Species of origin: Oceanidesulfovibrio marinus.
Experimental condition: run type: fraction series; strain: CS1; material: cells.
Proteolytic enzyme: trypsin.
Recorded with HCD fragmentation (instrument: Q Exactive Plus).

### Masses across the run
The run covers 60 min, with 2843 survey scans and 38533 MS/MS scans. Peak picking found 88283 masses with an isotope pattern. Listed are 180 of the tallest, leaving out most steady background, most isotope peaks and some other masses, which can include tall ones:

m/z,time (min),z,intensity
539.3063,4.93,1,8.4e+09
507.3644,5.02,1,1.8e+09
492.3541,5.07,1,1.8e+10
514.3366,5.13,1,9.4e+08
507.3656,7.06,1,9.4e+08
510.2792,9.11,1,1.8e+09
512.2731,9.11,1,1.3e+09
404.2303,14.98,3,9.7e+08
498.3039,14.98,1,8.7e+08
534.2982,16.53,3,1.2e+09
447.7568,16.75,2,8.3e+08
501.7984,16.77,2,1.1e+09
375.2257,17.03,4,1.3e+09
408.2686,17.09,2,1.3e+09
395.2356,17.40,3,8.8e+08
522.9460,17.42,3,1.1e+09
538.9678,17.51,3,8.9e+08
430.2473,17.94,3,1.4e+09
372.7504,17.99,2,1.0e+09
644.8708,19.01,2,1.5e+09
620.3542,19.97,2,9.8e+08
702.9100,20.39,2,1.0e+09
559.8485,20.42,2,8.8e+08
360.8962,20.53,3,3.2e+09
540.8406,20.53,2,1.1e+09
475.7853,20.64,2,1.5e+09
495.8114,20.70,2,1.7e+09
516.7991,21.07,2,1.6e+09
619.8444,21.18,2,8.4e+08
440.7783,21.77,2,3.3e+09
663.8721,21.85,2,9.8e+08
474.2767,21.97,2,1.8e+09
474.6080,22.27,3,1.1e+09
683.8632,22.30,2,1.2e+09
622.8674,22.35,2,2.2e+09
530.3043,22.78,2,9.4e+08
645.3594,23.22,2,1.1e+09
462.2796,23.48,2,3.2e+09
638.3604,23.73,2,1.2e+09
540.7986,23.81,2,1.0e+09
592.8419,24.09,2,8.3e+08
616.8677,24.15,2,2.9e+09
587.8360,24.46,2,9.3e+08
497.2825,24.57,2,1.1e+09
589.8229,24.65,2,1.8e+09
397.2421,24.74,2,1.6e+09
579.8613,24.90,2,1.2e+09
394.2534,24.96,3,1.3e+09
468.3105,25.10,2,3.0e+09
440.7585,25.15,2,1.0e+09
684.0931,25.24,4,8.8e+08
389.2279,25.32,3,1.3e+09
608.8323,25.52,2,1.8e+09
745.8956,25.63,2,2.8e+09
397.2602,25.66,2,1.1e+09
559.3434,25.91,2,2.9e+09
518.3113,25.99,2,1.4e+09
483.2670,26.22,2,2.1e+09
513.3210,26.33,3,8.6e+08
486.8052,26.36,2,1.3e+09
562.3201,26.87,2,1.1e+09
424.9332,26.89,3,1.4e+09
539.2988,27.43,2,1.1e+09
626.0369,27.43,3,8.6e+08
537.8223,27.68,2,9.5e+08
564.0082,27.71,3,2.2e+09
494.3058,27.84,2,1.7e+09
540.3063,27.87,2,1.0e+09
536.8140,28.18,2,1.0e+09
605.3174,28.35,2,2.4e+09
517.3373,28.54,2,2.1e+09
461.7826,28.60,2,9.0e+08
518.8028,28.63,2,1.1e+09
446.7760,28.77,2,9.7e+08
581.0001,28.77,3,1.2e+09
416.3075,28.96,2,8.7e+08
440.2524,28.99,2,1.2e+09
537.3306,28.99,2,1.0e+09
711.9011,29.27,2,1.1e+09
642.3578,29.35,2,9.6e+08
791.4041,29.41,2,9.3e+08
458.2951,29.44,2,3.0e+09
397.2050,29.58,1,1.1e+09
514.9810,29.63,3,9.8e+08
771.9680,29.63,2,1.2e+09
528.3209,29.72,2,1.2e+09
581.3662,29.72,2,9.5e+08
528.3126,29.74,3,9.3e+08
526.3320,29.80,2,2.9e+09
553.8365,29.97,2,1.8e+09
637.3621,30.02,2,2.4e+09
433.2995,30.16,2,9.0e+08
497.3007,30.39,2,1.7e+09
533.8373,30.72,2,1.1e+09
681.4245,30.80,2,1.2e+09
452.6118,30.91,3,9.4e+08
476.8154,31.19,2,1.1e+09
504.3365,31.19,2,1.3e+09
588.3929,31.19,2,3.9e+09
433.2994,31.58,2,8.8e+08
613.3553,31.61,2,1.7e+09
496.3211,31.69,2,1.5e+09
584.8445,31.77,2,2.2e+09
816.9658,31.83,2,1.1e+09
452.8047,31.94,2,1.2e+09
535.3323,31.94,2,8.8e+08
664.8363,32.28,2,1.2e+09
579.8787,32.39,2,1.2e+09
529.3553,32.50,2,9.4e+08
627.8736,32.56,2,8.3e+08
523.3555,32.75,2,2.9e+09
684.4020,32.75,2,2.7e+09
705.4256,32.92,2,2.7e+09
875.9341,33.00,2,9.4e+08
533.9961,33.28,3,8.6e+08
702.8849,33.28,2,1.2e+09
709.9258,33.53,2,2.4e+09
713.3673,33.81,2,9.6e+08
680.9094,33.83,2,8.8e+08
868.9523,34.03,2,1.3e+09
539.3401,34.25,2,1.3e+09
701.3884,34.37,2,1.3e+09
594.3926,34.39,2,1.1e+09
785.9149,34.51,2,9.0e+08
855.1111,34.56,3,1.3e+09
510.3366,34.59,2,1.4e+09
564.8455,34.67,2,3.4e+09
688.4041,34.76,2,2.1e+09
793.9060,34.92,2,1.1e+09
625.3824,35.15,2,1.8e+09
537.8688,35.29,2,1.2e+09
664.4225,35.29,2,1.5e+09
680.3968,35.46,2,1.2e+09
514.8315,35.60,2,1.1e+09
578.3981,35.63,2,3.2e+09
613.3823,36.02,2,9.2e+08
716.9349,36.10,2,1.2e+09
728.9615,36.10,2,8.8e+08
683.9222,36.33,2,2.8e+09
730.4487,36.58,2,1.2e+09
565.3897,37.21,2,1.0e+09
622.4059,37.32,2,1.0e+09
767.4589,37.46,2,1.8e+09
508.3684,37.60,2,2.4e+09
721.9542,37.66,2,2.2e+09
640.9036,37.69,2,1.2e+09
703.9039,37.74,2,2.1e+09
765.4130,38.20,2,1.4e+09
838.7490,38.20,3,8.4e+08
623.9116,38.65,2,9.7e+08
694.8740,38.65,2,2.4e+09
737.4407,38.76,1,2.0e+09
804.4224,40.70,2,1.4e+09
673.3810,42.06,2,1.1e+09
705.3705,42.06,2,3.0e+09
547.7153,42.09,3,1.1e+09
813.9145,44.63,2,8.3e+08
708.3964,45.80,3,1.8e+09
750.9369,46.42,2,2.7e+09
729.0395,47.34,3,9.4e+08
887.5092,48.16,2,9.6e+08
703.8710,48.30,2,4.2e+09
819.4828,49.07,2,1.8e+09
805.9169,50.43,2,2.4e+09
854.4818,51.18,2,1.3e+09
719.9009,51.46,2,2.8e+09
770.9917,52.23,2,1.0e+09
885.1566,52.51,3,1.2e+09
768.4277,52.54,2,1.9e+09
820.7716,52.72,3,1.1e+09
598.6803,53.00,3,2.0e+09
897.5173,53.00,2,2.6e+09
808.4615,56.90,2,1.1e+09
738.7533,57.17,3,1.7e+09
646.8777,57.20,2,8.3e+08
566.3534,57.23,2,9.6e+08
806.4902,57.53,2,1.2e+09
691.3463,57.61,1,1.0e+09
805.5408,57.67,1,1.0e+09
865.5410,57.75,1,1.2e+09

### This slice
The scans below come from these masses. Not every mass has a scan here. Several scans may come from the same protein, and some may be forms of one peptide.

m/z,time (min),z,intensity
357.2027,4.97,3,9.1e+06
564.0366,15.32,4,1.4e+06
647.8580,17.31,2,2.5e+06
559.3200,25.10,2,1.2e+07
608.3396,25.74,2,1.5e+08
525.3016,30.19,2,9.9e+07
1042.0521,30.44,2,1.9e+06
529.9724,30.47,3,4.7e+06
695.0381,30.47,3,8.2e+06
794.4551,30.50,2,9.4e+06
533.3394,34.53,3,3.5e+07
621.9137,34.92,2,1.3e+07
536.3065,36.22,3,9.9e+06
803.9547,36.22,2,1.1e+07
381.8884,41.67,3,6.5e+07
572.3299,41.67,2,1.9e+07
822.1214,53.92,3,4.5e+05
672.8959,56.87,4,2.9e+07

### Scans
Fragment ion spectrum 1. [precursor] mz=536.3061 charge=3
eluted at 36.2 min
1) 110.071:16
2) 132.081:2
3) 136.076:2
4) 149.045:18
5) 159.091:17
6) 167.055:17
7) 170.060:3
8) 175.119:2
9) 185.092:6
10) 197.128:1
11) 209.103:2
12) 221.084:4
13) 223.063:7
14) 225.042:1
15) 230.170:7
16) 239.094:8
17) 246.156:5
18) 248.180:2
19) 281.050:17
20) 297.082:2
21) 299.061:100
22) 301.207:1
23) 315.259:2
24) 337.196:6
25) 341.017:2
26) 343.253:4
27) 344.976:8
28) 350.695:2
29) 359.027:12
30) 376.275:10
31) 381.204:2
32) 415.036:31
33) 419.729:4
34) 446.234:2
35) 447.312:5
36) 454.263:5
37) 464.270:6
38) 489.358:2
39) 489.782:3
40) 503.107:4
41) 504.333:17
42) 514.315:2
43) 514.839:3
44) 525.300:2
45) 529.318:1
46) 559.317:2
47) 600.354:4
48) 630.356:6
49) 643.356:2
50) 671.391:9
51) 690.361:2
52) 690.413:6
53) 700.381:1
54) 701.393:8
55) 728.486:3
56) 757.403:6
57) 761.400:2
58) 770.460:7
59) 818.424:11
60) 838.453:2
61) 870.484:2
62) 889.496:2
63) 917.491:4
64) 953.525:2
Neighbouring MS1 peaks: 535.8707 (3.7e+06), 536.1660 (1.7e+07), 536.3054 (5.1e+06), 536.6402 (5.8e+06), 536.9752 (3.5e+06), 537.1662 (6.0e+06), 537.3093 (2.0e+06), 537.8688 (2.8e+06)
Peaks accounted for: 136.076 = imm(Y), 159.091 = imm(W), 230.170 = whole tag, 301.207 = b1, 337.196 = y4-17(2+), 376.275 = y1, 447.312 = y2, 464.270 = b2, 504.333 = y3, 690.361 = b4, 690.413 = y4, 761.400 = b5, 818.424 = b6, 889.496 = a7, 917.491 = b7
Top hit: [TMT6plex]-AYPEAGVWGAK[TMT6plex]
P(correct): 0.99
From: Glycosyltransferase (E8L03_14715, A0ABX6NJA4)

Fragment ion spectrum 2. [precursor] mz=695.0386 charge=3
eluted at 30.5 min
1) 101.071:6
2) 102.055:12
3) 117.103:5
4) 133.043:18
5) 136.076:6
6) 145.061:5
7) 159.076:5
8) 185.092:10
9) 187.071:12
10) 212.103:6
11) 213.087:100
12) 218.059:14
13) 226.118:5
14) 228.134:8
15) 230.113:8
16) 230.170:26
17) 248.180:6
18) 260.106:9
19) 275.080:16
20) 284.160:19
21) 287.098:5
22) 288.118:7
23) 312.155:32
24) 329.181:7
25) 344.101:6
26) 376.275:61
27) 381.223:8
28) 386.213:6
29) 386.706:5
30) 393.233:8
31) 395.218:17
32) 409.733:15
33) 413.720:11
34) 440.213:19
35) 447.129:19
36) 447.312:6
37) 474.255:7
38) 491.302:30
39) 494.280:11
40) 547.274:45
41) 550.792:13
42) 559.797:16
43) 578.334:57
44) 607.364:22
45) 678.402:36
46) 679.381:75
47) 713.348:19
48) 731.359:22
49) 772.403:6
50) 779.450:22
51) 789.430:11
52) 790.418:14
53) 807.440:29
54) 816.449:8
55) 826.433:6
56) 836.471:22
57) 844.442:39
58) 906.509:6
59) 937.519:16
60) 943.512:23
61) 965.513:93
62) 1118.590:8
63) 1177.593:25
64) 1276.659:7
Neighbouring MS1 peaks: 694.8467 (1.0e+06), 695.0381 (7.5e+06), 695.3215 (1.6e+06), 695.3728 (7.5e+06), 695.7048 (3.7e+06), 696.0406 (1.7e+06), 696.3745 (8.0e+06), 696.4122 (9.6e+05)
Peaks accounted for: 101.071 = imm(Q), 102.055 = imm(E), 136.076 = imm(Y), 159.076 = int TG, 185.092 = int PD-28, 187.071 = int GE, 212.103 = int QT-18, 213.087 = int PD, 228.134 = int VQ, 230.113 = int QT, 230.170 = whole tag, 288.118 = int TGE, 312.155 = int PDV, 329.181 = int VQT, 376.275 = y1, 393.233 = b1, 395.218 = y5-18(2+), 440.213 = int PDVQ, 491.302 = y2, 494.280 = b2, 550.792 = y8-18(2+), 559.797 = y8(2+), 578.334 = y3, 607.364 = b3, 678.402 = b4, 679.381 = y4, 779.450 = b5, 789.430 = y5-18, 790.418 = y5-17, 807.440 = y5, 836.471 = b6, 906.509 = y6, 937.519 = a7, 965.513 = b7, 1118.590 = y8, 1177.593 = b9, 1276.659 = b10
Top hit: [TMT6plex]-YTLATGEPDVQTSDK[TMT6plex]
P(correct): 0.99
From: HTH merR-type domain-containing protein (DQK91_03845, A0A6P1ZL34)

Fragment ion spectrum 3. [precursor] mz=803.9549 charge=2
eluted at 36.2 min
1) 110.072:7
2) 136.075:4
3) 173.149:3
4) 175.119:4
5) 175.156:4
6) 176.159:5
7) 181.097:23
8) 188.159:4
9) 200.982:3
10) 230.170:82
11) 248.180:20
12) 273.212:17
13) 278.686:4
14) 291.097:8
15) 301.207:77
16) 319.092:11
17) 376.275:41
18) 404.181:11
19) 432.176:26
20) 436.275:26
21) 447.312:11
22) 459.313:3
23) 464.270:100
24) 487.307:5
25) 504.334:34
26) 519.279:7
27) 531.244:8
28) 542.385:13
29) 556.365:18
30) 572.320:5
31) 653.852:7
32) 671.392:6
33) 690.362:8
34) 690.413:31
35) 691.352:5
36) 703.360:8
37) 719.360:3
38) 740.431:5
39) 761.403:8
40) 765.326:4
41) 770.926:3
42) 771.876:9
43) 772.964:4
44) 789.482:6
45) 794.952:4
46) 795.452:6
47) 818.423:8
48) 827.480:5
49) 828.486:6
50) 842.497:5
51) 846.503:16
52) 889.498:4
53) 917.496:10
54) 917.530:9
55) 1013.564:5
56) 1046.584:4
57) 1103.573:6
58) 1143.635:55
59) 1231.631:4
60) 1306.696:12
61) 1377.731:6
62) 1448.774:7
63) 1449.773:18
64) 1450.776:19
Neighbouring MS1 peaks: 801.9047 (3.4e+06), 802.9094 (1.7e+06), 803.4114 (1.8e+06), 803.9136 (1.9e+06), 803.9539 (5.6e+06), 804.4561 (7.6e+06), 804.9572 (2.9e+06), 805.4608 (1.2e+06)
The same neutral mass as scan 1, at another charge and at about the same time. Shared peaks include that scan's b4, b5, b6, b7, y1, y2, y3 and y4.
Peaks accounted for: 136.075 = imm(Y), 230.170 = whole tag, 273.212 = a1, 301.207 = b1, 376.275 = y1, 436.275 = a2, 447.312 = y2, 464.270 = b2, 487.307 = y3-17, 504.334 = y3, 572.320 = y9(2+), 653.852 = y10(2+), 690.362 = b4, 690.413 = y4, 761.403 = b5, 789.482 = y5, 794.952 = p-18(2+), 795.452 = p-18(2+) M+1, 818.423 = b6, 846.503 = y6, 889.498 = a7, 917.496 = b7, 1046.584 = y8, 1103.573 = b8, 1143.635 = y9, 1231.631 = b10, 1306.696 = y10
Top hit: [TMT6plex]-AYPEAGVWGAK[TMT6plex]
P(correct): 0.99
From: Glycosyltransferase (E8L03_14715, A0ABX6NJA4)

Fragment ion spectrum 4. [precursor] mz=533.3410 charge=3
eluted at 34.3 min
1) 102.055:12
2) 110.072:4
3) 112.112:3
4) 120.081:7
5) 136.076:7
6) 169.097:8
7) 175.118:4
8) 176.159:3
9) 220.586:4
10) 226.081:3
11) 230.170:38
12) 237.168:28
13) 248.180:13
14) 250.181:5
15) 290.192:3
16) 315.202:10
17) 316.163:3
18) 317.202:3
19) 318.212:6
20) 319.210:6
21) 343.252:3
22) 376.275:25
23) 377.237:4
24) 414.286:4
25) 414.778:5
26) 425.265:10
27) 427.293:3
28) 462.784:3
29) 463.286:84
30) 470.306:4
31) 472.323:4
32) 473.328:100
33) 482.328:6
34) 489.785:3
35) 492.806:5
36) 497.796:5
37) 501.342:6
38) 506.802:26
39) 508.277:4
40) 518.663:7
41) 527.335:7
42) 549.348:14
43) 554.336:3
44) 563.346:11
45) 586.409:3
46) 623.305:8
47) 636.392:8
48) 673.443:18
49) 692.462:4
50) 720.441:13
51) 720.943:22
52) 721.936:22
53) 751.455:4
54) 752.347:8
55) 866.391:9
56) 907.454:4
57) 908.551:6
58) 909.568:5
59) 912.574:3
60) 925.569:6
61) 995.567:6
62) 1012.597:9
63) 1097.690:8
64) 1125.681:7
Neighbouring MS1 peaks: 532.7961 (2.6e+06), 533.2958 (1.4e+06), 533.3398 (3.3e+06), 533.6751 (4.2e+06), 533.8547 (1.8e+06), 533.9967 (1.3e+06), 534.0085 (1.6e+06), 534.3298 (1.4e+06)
Peaks accounted for: 230.170 = whole tag, 237.168 = y2(2+), 250.181 = b2(2+), 290.192 = b3-17(2+), 343.252 = b1, 376.275 = y1, 463.286 = b6(2+), 473.328 = y2, 482.328 = b2-17, 497.796 = b7-18(2+), 506.802 = b7(2+), 527.335 = p-18(3+), 554.336 = b8-18(2+), 563.346 = b8(2+), 586.409 = y3, 673.443 = y4, 692.462 = b4-17, 925.569 = b6, 995.567 = b7-17, 1012.597 = b7, 1097.690 = a8, 1125.681 = b8
Top hit: [TMT6plex]-LRPLTDSIPK[TMT6plex]
P(correct): 0.99
From: Nucleotidyltransferase family protein (E8L03_01215, A0ABX6NAK1)

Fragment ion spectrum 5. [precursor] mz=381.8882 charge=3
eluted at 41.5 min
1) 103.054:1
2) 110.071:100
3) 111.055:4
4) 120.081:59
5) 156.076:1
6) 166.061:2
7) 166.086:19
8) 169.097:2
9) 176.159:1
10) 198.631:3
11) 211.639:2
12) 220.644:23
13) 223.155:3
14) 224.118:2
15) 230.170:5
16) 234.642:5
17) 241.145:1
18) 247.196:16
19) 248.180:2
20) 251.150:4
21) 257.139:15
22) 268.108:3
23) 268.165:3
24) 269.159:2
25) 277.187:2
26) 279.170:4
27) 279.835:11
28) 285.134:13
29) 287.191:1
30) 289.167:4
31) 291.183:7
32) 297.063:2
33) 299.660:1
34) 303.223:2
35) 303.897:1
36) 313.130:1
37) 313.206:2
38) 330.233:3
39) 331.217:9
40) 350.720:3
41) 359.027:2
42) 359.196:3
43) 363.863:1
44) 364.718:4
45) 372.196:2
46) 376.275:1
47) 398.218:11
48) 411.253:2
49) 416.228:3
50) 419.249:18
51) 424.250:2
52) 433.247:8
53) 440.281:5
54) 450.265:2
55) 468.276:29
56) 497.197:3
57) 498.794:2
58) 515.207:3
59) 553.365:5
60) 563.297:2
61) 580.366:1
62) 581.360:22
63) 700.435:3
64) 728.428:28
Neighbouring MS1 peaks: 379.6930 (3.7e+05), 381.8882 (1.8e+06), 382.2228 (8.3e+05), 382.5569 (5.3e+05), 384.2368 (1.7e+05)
Peaks accounted for: 110.071 = imm(H), 120.081 = imm(F), 166.086 = y1, 223.155 = int HI-28, 230.170 = whole tag, 234.642 = b2(2+), 251.150 = int HI, 257.139 = int FH-28, 279.170 = y2, 285.134 = int FH, 291.183 = b3(2+), 303.223 = a1, 331.217 = b1, 364.718 = b4(2+), 398.218 = y3-18, 416.228 = y3, 433.247 = b5(2+), 440.281 = a2, 450.265 = b2-18, 468.276 = b2, 553.365 = a3, 563.297 = y4, 581.360 = b3, 700.435 = a4, 728.428 = b4
Top hit: [TMT6plex]-THIFHLF
P(correct): 0.98
From: DegT/DnrJ/EryC1/StrS family aminotransferase (E8L03_01805, A0ABX6NAX2)

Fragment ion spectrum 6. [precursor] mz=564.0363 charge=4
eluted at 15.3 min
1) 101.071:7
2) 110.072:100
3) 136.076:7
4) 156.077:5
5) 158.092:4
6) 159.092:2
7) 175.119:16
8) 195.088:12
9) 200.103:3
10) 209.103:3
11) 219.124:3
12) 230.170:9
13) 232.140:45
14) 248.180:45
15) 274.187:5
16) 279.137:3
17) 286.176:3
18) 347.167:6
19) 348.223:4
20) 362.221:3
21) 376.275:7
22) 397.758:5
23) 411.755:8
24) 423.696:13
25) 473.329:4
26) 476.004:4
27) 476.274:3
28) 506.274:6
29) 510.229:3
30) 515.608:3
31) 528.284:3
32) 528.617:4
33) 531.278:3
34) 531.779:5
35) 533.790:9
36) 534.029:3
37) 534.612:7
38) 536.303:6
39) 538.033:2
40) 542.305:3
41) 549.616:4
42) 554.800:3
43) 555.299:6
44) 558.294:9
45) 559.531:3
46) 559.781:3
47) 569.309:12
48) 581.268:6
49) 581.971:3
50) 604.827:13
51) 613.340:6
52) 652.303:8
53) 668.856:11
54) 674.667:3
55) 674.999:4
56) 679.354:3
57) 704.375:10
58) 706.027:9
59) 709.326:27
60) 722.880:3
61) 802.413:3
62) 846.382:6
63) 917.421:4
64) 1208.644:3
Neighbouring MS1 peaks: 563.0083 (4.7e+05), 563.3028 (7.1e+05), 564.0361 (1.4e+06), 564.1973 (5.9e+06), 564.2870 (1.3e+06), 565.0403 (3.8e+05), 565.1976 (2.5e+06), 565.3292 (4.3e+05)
Peaks accounted for: 101.071 = imm(Q), 110.072 = imm(H), 136.076 = imm(Y), 158.092 = y1-17, 175.119 = y1, 195.088 = int HG, 200.103 = int AQ, 209.103 = int AH, 230.170 = whole tag, 232.140 = y2, 286.176 = int SVV, 347.167 = y3, 362.221 = b5(2+), 411.755 = b6(2+), 423.696 = y8(2+), 476.274 = b7(2+), 510.229 = y4, 515.608 = b13(3+), 533.790 = b8(2+), 534.612 = b14(3+), 558.294 = b15(3+), 559.531 = p-18(4+), 559.781 = p-17(4+), 569.309 = b9(2+), 581.268 = y5, 581.971 = b16(3+), 604.827 = b10(2+), 652.303 = y6, 668.856 = b11(2+), 674.667 = b18(3+), 674.999 = b18(3+) M+1, 704.375 = b12(2+), 709.326 = y7, 846.382 = y8, 917.421 = y9, 1208.644 = b10
Top hit: [TMT6plex]-HGISVVEDAAQAHGAAYN[Deamidated]GR
P(correct): 0.99
From: DegT/DnrJ/EryC1/StrS family aminotransferase (E8L03_01805, A0ABX6NAX2)

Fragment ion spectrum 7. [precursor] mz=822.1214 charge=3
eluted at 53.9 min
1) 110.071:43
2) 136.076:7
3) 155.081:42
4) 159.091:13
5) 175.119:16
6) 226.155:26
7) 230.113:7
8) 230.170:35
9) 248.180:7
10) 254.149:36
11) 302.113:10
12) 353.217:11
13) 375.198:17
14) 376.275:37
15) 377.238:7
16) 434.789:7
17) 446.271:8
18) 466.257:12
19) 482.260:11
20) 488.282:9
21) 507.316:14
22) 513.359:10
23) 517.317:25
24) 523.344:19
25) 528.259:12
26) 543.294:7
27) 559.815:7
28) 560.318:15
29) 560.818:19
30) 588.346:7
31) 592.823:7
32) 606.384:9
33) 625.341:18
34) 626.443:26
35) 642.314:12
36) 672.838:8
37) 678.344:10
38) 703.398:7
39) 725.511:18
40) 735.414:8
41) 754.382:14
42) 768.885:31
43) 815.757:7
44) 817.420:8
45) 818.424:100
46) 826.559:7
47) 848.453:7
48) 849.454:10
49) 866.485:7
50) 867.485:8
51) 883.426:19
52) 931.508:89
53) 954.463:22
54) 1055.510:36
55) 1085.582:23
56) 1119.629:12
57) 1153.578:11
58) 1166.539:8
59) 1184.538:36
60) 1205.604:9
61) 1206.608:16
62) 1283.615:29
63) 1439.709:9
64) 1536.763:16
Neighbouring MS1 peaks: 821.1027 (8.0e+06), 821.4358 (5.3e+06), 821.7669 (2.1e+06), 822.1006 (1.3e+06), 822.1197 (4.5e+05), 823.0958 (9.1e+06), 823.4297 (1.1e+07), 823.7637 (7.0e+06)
Peaks accounted for: 136.076 = imm(Y), 175.119 = y1, 230.170 = whole tag, 446.271 = y4, 513.359 = b3, 588.346 = y6, 626.443 = b4, 725.511 = b5, 735.414 = y7, 826.559 = b6
Top hit: [TMT6plex]-VLALVTQPTYDNNAFAAGLTR
P(correct): 0.90
From: Penicillin-binding protein 2 (mrdA, A0A6M4XAS8)
Further peaks fit a co-eluting peptide: [TMT6plex]-STVWDLPGVVETAEEHIAER [z=3] - 375.198 = y3, 488.282 = y4, 517.317 = b3, 625.341 = y5, 703.398 = b4, 754.382 = y6, 818.424 = b5, 883.426 = y7, 931.508 = b6, 954.463 = y8, 1055.510 = y9, 1085.582 = b8, 1283.615 = y11, 1439.709 = y13, 1536.763 = y14

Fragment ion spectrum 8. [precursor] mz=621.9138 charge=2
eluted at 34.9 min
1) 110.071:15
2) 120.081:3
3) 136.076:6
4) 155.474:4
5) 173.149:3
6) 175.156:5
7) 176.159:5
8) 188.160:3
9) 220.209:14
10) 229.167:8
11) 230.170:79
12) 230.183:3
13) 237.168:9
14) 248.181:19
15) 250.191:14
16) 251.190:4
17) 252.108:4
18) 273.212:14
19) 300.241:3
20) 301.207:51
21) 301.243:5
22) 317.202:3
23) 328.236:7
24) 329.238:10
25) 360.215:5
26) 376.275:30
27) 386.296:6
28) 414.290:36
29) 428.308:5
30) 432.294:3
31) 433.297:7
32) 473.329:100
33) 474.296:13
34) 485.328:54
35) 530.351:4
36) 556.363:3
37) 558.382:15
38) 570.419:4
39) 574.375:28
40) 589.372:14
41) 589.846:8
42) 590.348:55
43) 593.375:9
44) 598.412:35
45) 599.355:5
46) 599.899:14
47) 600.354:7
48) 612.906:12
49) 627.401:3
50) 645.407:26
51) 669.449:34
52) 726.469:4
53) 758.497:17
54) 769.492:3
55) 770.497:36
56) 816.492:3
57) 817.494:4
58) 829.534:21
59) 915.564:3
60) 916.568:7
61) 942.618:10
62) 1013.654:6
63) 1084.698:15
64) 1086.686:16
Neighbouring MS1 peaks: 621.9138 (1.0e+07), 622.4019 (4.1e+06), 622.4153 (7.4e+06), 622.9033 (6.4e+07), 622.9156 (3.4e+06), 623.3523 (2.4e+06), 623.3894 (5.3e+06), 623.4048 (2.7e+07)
Peaks accounted for: 230.170 = whole tag, 273.212 = a1, 301.207 = b1, 376.275 = y1, 386.296 = a2, 414.290 = b2, 473.329 = y2, 485.328 = b3, 556.363 = y3-18, 570.419 = a4, 574.375 = y3, 598.412 = b4, 612.906 = p-18(2+), 627.401 = y4-18, 645.407 = y4, 669.449 = b5, 758.497 = y5, 770.497 = b6, 829.534 = y6, 942.618 = y7
Top hit: [TMT6plex]-ALALATPK[TMT6plex]
P(correct): 0.99
From: tRNA (cytidine/uridine-2'-O-)-methyltransferase TrmJ (trmJ, A0A6P1ZGV2)

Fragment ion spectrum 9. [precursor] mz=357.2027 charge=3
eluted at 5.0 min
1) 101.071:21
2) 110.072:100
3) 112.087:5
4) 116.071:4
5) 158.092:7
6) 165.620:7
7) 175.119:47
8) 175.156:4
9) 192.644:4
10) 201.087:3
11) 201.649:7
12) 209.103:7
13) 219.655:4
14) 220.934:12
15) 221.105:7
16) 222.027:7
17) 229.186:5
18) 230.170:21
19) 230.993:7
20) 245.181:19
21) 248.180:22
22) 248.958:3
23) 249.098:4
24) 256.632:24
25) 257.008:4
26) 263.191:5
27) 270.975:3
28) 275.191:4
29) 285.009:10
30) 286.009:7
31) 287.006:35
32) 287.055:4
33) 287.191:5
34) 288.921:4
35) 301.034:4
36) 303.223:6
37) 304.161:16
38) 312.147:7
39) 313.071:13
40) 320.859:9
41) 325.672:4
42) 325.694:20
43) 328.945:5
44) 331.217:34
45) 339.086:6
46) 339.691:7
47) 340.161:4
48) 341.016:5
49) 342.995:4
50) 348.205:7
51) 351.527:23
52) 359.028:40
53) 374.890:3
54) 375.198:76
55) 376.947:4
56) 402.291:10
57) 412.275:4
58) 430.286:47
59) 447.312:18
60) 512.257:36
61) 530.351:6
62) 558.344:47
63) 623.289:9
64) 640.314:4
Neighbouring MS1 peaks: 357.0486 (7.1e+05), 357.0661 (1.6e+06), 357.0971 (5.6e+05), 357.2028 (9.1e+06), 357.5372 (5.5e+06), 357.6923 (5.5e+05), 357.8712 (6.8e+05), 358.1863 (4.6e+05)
Peaks accounted for: 101.071 = imm(Q), 110.072 = imm(H), 112.087 = imm(R-17), 158.092 = y1-17, 175.119 = y1, 201.087 = int AE, 209.103 = int HA, 230.170 = whole tag, 256.632 = y4(2+), 303.223 = a1, 304.161 = y2, 312.147 = y5-17(2+), 331.217 = b1, 339.691 = b4-17(2+), 348.205 = b4(2+), 351.527 = p-17(3+), 375.198 = y3, 402.291 = a2, 412.275 = b2-18, 430.286 = b2, 512.257 = y4, 530.351 = a3, 558.344 = b3, 623.289 = y5-17, 640.314 = y5
Top hit: [TMT6plex]-TVQHAER
P(correct): 0.99
From: DegT/DnrJ/EryC1/StrS family aminotransferase (E8L03_01805, A0ABX6NAX2)

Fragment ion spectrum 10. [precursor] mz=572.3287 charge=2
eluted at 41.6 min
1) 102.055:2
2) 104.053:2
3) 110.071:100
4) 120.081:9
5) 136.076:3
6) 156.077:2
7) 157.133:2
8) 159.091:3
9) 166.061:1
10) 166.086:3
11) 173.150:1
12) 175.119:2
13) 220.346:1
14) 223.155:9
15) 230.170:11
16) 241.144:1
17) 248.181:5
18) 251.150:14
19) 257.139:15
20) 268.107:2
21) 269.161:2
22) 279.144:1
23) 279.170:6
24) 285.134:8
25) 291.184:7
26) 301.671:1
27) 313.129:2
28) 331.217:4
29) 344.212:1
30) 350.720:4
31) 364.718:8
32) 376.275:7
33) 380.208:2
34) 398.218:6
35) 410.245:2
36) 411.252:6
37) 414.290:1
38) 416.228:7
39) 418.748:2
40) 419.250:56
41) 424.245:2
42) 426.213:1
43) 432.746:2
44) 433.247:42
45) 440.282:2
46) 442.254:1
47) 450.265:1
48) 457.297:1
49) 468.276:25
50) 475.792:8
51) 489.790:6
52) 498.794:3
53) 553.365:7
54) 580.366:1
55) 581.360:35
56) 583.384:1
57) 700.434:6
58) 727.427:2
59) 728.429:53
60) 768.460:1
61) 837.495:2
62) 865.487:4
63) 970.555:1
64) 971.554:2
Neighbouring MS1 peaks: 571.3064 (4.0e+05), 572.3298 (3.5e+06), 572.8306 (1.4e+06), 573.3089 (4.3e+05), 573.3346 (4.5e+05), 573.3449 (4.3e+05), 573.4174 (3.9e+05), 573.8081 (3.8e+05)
Same neutral mass as scan 5, at another charge and at about the same time. Recurring here: scan 5's b2, b3, b4, b4(2+), b5(2+), y1, y2 and y3.
Peaks accounted for: 110.071 = imm(H), 120.081 = imm(F), 166.086 = y1, 223.155 = int HI-28, 230.170 = whole tag, 251.150 = int HI, 257.139 = int FH-28, 279.170 = y2, 285.134 = int FH, 331.217 = b1, 364.718 = b4(2+), 398.218 = y3-18, 416.228 = y3, 424.245 = b5-18(2+), 433.247 = b5(2+), 440.282 = a2, 450.265 = b2-18, 468.276 = b2, 489.790 = b6(2+), 553.365 = a3, 581.360 = b3, 700.434 = a4, 728.429 = b4, 837.495 = a5, 865.487 = b5
Top hit: [TMT6plex]-THIFHLF
P(correct): 0.98
From: DegT/DnrJ/EryC1/StrS family aminotransferase (E8L03_01805, A0ABX6NAX2)

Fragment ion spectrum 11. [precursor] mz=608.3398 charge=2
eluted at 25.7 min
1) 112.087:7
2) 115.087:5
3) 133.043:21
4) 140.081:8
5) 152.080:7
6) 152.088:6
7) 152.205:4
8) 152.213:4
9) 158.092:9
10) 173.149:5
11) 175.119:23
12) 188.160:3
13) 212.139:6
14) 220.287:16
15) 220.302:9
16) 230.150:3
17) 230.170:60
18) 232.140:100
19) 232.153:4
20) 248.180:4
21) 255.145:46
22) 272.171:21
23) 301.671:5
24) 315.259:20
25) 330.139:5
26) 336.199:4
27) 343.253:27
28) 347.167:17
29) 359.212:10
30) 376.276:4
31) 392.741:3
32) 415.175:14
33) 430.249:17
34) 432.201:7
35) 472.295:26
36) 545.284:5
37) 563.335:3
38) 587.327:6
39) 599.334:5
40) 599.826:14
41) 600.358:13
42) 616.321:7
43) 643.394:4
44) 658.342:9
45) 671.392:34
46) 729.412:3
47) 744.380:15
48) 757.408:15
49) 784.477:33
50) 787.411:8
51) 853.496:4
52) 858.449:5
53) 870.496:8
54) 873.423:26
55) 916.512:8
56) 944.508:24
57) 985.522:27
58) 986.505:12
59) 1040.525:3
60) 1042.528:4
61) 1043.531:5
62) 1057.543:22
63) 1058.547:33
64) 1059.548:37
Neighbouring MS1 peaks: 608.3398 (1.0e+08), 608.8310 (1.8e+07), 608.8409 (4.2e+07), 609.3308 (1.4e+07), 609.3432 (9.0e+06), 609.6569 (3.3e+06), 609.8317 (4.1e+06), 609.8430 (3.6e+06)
Peaks accounted for: 112.087 = imm(R-17), 133.043 = imm(C(cam)), 158.092 = y1-17, 175.119 = y1, 230.170 = whole tag, 255.145 = y2-17, 272.171 = y2, 315.259 = a1, 343.253 = b1, 415.175 = y3-17, 432.201 = y3, 472.295 = b2, 545.284 = y4, 599.334 = p-18(2+), 599.826 = p-17(2+), 600.358 = b3, 616.321 = y5, 643.394 = a4, 671.392 = b4, 744.380 = y6, 784.477 = b5, 873.423 = y7, 916.512 = a6, 944.508 = b6
Top hit: [TMT6plex]-LEQAIC[Carbamidomethyl]PR
P(correct): 0.99
From: DegT/DnrJ/EryC1/StrS family aminotransferase (E8L03_01805, A0ABX6NAX2)

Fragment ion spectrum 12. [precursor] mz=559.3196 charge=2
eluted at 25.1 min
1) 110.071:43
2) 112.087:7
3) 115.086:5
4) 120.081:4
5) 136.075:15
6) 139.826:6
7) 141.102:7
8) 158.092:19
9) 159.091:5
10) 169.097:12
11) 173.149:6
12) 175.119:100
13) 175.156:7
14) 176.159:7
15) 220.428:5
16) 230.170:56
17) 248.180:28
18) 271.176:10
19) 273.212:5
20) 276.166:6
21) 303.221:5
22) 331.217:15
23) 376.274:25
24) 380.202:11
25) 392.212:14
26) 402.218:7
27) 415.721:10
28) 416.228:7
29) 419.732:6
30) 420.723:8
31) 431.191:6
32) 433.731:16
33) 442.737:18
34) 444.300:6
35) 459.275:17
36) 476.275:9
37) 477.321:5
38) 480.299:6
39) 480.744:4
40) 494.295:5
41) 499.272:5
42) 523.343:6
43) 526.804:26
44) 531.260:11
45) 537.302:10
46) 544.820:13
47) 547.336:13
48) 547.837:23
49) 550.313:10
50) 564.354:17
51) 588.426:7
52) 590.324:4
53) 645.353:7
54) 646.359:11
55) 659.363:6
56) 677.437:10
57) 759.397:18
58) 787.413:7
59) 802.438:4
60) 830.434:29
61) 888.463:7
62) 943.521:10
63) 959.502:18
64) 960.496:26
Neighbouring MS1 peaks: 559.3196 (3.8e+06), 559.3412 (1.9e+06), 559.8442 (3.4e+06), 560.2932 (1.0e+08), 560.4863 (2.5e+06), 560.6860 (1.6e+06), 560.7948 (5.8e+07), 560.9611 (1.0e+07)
Peaks accounted for: 112.087 = imm(R-17), 158.092 = y1-17, 159.091 = imm(W), 175.119 = y1, 230.170 = whole tag, 271.176 = y2-17, 303.221 = a1, 331.217 = b1, 459.275 = b2, 550.313 = p-18(2+), 645.353 = b3, 659.363 = y5, 759.397 = b4, 787.413 = y6, 802.438 = a5, 830.434 = b5, 943.521 = b6
Top hit: [TMT6plex]-TQWNALR
P(correct): 0.99
From: Penicillin-binding protein 2 (mrdA, A0A6M4XAS8)

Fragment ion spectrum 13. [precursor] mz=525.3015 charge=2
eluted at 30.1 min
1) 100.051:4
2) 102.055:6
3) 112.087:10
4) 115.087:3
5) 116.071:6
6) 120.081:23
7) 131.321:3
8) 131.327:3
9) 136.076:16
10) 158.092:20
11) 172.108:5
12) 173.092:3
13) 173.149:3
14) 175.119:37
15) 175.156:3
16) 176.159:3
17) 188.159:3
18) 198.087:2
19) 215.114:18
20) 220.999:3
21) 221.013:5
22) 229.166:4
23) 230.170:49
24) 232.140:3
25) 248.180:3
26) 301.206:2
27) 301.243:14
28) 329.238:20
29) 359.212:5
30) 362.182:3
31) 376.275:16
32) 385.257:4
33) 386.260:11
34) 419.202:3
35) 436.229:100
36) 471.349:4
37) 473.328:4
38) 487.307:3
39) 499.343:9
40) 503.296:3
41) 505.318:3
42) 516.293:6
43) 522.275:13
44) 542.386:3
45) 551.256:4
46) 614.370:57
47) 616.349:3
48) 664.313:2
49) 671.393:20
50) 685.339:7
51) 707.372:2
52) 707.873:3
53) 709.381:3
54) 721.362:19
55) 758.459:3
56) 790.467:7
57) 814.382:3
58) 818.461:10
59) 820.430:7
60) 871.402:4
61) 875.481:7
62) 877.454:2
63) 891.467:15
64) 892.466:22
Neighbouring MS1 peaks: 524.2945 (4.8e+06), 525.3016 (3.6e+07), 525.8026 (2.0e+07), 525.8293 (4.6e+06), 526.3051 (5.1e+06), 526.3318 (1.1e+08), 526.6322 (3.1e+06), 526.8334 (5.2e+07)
Peaks accounted for: none
Top hit: unidentified

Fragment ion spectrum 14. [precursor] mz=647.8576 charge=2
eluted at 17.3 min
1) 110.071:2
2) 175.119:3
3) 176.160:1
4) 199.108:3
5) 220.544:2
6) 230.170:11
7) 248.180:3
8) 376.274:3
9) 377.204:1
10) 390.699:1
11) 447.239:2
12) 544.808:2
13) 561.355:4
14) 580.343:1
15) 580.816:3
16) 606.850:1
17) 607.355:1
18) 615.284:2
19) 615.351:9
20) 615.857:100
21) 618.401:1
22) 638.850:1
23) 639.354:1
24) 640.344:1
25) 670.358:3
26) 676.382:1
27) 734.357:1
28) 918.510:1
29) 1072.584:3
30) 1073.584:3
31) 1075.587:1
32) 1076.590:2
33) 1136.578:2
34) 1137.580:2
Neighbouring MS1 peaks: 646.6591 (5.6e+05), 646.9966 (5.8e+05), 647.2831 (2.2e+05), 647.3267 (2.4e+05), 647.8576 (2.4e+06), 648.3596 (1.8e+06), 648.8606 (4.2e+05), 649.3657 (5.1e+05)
Peaks accounted for: 230.170 = whole tag, 376.274 = y1, 377.204 = b1, 561.355 = y3, 615.857 = p-64(2+), 638.850 = p-18(2+), 639.354 = p-18(2+) M+1, 670.358 = b4-64, 676.382 = y4, 734.357 = b4, 918.510 = y6
Top hit: [TMT6plex]-M[Oxidation]LEDANK[TMT6plex]
P(correct): 0.90
From: Flagellar motility protein MotE, a chaperone for MotC folding (E8L03_14140, A0ABX6NIM1)

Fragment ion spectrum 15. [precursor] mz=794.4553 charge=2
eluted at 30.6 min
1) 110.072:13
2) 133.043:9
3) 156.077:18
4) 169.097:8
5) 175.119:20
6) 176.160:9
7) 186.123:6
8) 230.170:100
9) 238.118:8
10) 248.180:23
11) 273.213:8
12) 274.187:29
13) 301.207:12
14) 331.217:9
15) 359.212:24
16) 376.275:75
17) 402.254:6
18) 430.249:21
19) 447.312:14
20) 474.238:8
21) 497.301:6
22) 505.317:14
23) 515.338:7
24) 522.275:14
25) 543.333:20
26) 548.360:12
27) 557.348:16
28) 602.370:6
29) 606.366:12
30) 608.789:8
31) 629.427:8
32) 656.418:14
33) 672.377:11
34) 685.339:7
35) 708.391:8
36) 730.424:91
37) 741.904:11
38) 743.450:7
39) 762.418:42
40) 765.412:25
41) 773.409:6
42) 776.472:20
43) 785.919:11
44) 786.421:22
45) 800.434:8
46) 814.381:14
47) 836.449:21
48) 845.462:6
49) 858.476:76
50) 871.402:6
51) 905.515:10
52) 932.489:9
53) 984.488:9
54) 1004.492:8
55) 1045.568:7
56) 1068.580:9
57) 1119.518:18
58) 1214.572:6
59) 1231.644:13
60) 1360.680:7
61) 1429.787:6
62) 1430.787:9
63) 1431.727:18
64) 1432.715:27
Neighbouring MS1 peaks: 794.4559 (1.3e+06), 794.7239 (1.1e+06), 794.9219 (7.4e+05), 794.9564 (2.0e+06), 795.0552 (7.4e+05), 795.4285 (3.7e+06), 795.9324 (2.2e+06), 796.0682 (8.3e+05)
Peaks accounted for: 230.170 = whole tag, 273.213 = a1, 301.207 = b1, 376.275 = y1, 402.254 = a2, 430.249 = b2, 505.317 = y2, 515.338 = a3, 543.333 = b3, 656.418 = b4, 730.424 = y4, 743.450 = b5, 845.462 = y5, 858.476 = b6, 932.489 = y6, 1045.568 = y7
Top hit: [TMT6plex]-AELLSDPQEK[TMT6plex]
P(correct): 0.99
From: Pyridoxamine 5'-phosphate oxidase family protein (DQK91_10980, A0A6P1ZK55)
Further peaks fit a co-eluting peptide: [TMT6plex]-EYYEGLTEK[TMT6plex] [z=2] - 522.275 = b2, 606.366 = y3, 685.339 = b3, 776.472 = y5, 814.381 = b4, 871.402 = b5, 905.515 = y6, 984.488 = b6, 1068.580 = y7, 1214.572 = b8, 1231.644 = y8

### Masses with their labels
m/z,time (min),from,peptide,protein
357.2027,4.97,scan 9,[TMT6plex]-TVQHAER,DegT/DnrJ/EryC1/StrS family aminotransferase (A0ABX6NAX2)
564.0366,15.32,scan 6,[TMT6plex]-HGISVVEDAAQAHGAAYN[Deamidated]GR,DegT/DnrJ/EryC1/StrS family aminotransferase (A0ABX6NAX2)
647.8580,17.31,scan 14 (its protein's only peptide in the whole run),[TMT6plex]-M[Oxidation]LEDANK[TMT6plex],"Flagellar motility protein MotE, a chaperone for MotC folding (A0ABX6NIM1) (rests on one peptide)"
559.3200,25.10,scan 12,[TMT6plex]-TQWNALR,mrdA
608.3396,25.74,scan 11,[TMT6plex]-LEQAIC[Carbamidomethyl]PR,DegT/DnrJ/EryC1/StrS family aminotransferase (A0ABX6NAX2)
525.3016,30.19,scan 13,not assigned,-
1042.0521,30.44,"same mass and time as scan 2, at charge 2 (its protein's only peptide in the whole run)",[TMT6plex]-YTLATGEPDVQTSDK[TMT6plex],HTH merR-type domain-containing protein (A0A6P1ZL34) (rests on one peptide)
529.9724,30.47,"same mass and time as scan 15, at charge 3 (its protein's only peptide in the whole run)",[TMT6plex]-AELLSDPQEK[TMT6plex],Pyridoxamine 5'-phosphate oxidase family protein (A0A6P1ZK55) (rests on one peptide)
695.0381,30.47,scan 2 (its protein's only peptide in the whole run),[TMT6plex]-YTLATGEPDVQTSDK[TMT6plex],HTH merR-type domain-containing protein (A0A6P1ZL34) (rests on one peptide)
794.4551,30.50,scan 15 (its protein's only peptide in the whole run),[TMT6plex]-AELLSDPQEK[TMT6plex],Pyridoxamine 5'-phosphate oxidase family protein (A0A6P1ZK55) (rests on one peptide)
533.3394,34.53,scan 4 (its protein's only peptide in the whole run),[TMT6plex]-LRPLTDSIPK[TMT6plex],Nucleotidyltransferase family protein (A0ABX6NAK1) (rests on one peptide)
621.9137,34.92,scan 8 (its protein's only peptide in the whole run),[TMT6plex]-ALALATPK[TMT6plex],trmJ (rests on one peptide)
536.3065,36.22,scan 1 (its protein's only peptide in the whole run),[TMT6plex]-AYPEAGVWGAK[TMT6plex],Glycosyltransferase (A0ABX6NJA4) (rests on one peptide)
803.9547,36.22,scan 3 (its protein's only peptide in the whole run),[TMT6plex]-AYPEAGVWGAK[TMT6plex],Glycosyltransferase (A0ABX6NJA4) (rests on one peptide)
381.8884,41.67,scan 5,[TMT6plex]-THIFHLF,DegT/DnrJ/EryC1/StrS family aminotransferase (A0ABX6NAX2)
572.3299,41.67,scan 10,[TMT6plex]-THIFHLF,DegT/DnrJ/EryC1/StrS family aminotransferase (A0ABX6NAX2)
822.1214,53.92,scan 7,[TMT6plex]-VLALVTQPTYDNNAFAAGLTR,mrdA
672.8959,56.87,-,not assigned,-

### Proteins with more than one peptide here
- Scans 5, 6, 9, 10 and 11: 4 peptides of DegT/DnrJ/EryC1/StrS family aminotransferase (E8L03_01805, A0ABX6NAX2). These scans cover residues 117-124, 150-169 and 280-293 of its 367 residues.
- Scans 7 and 12: 2 peptides of Penicillin-binding protein 2 (mrdA, A0A6M4XAS8). These scans cover residues 275-302 of its 601 residues.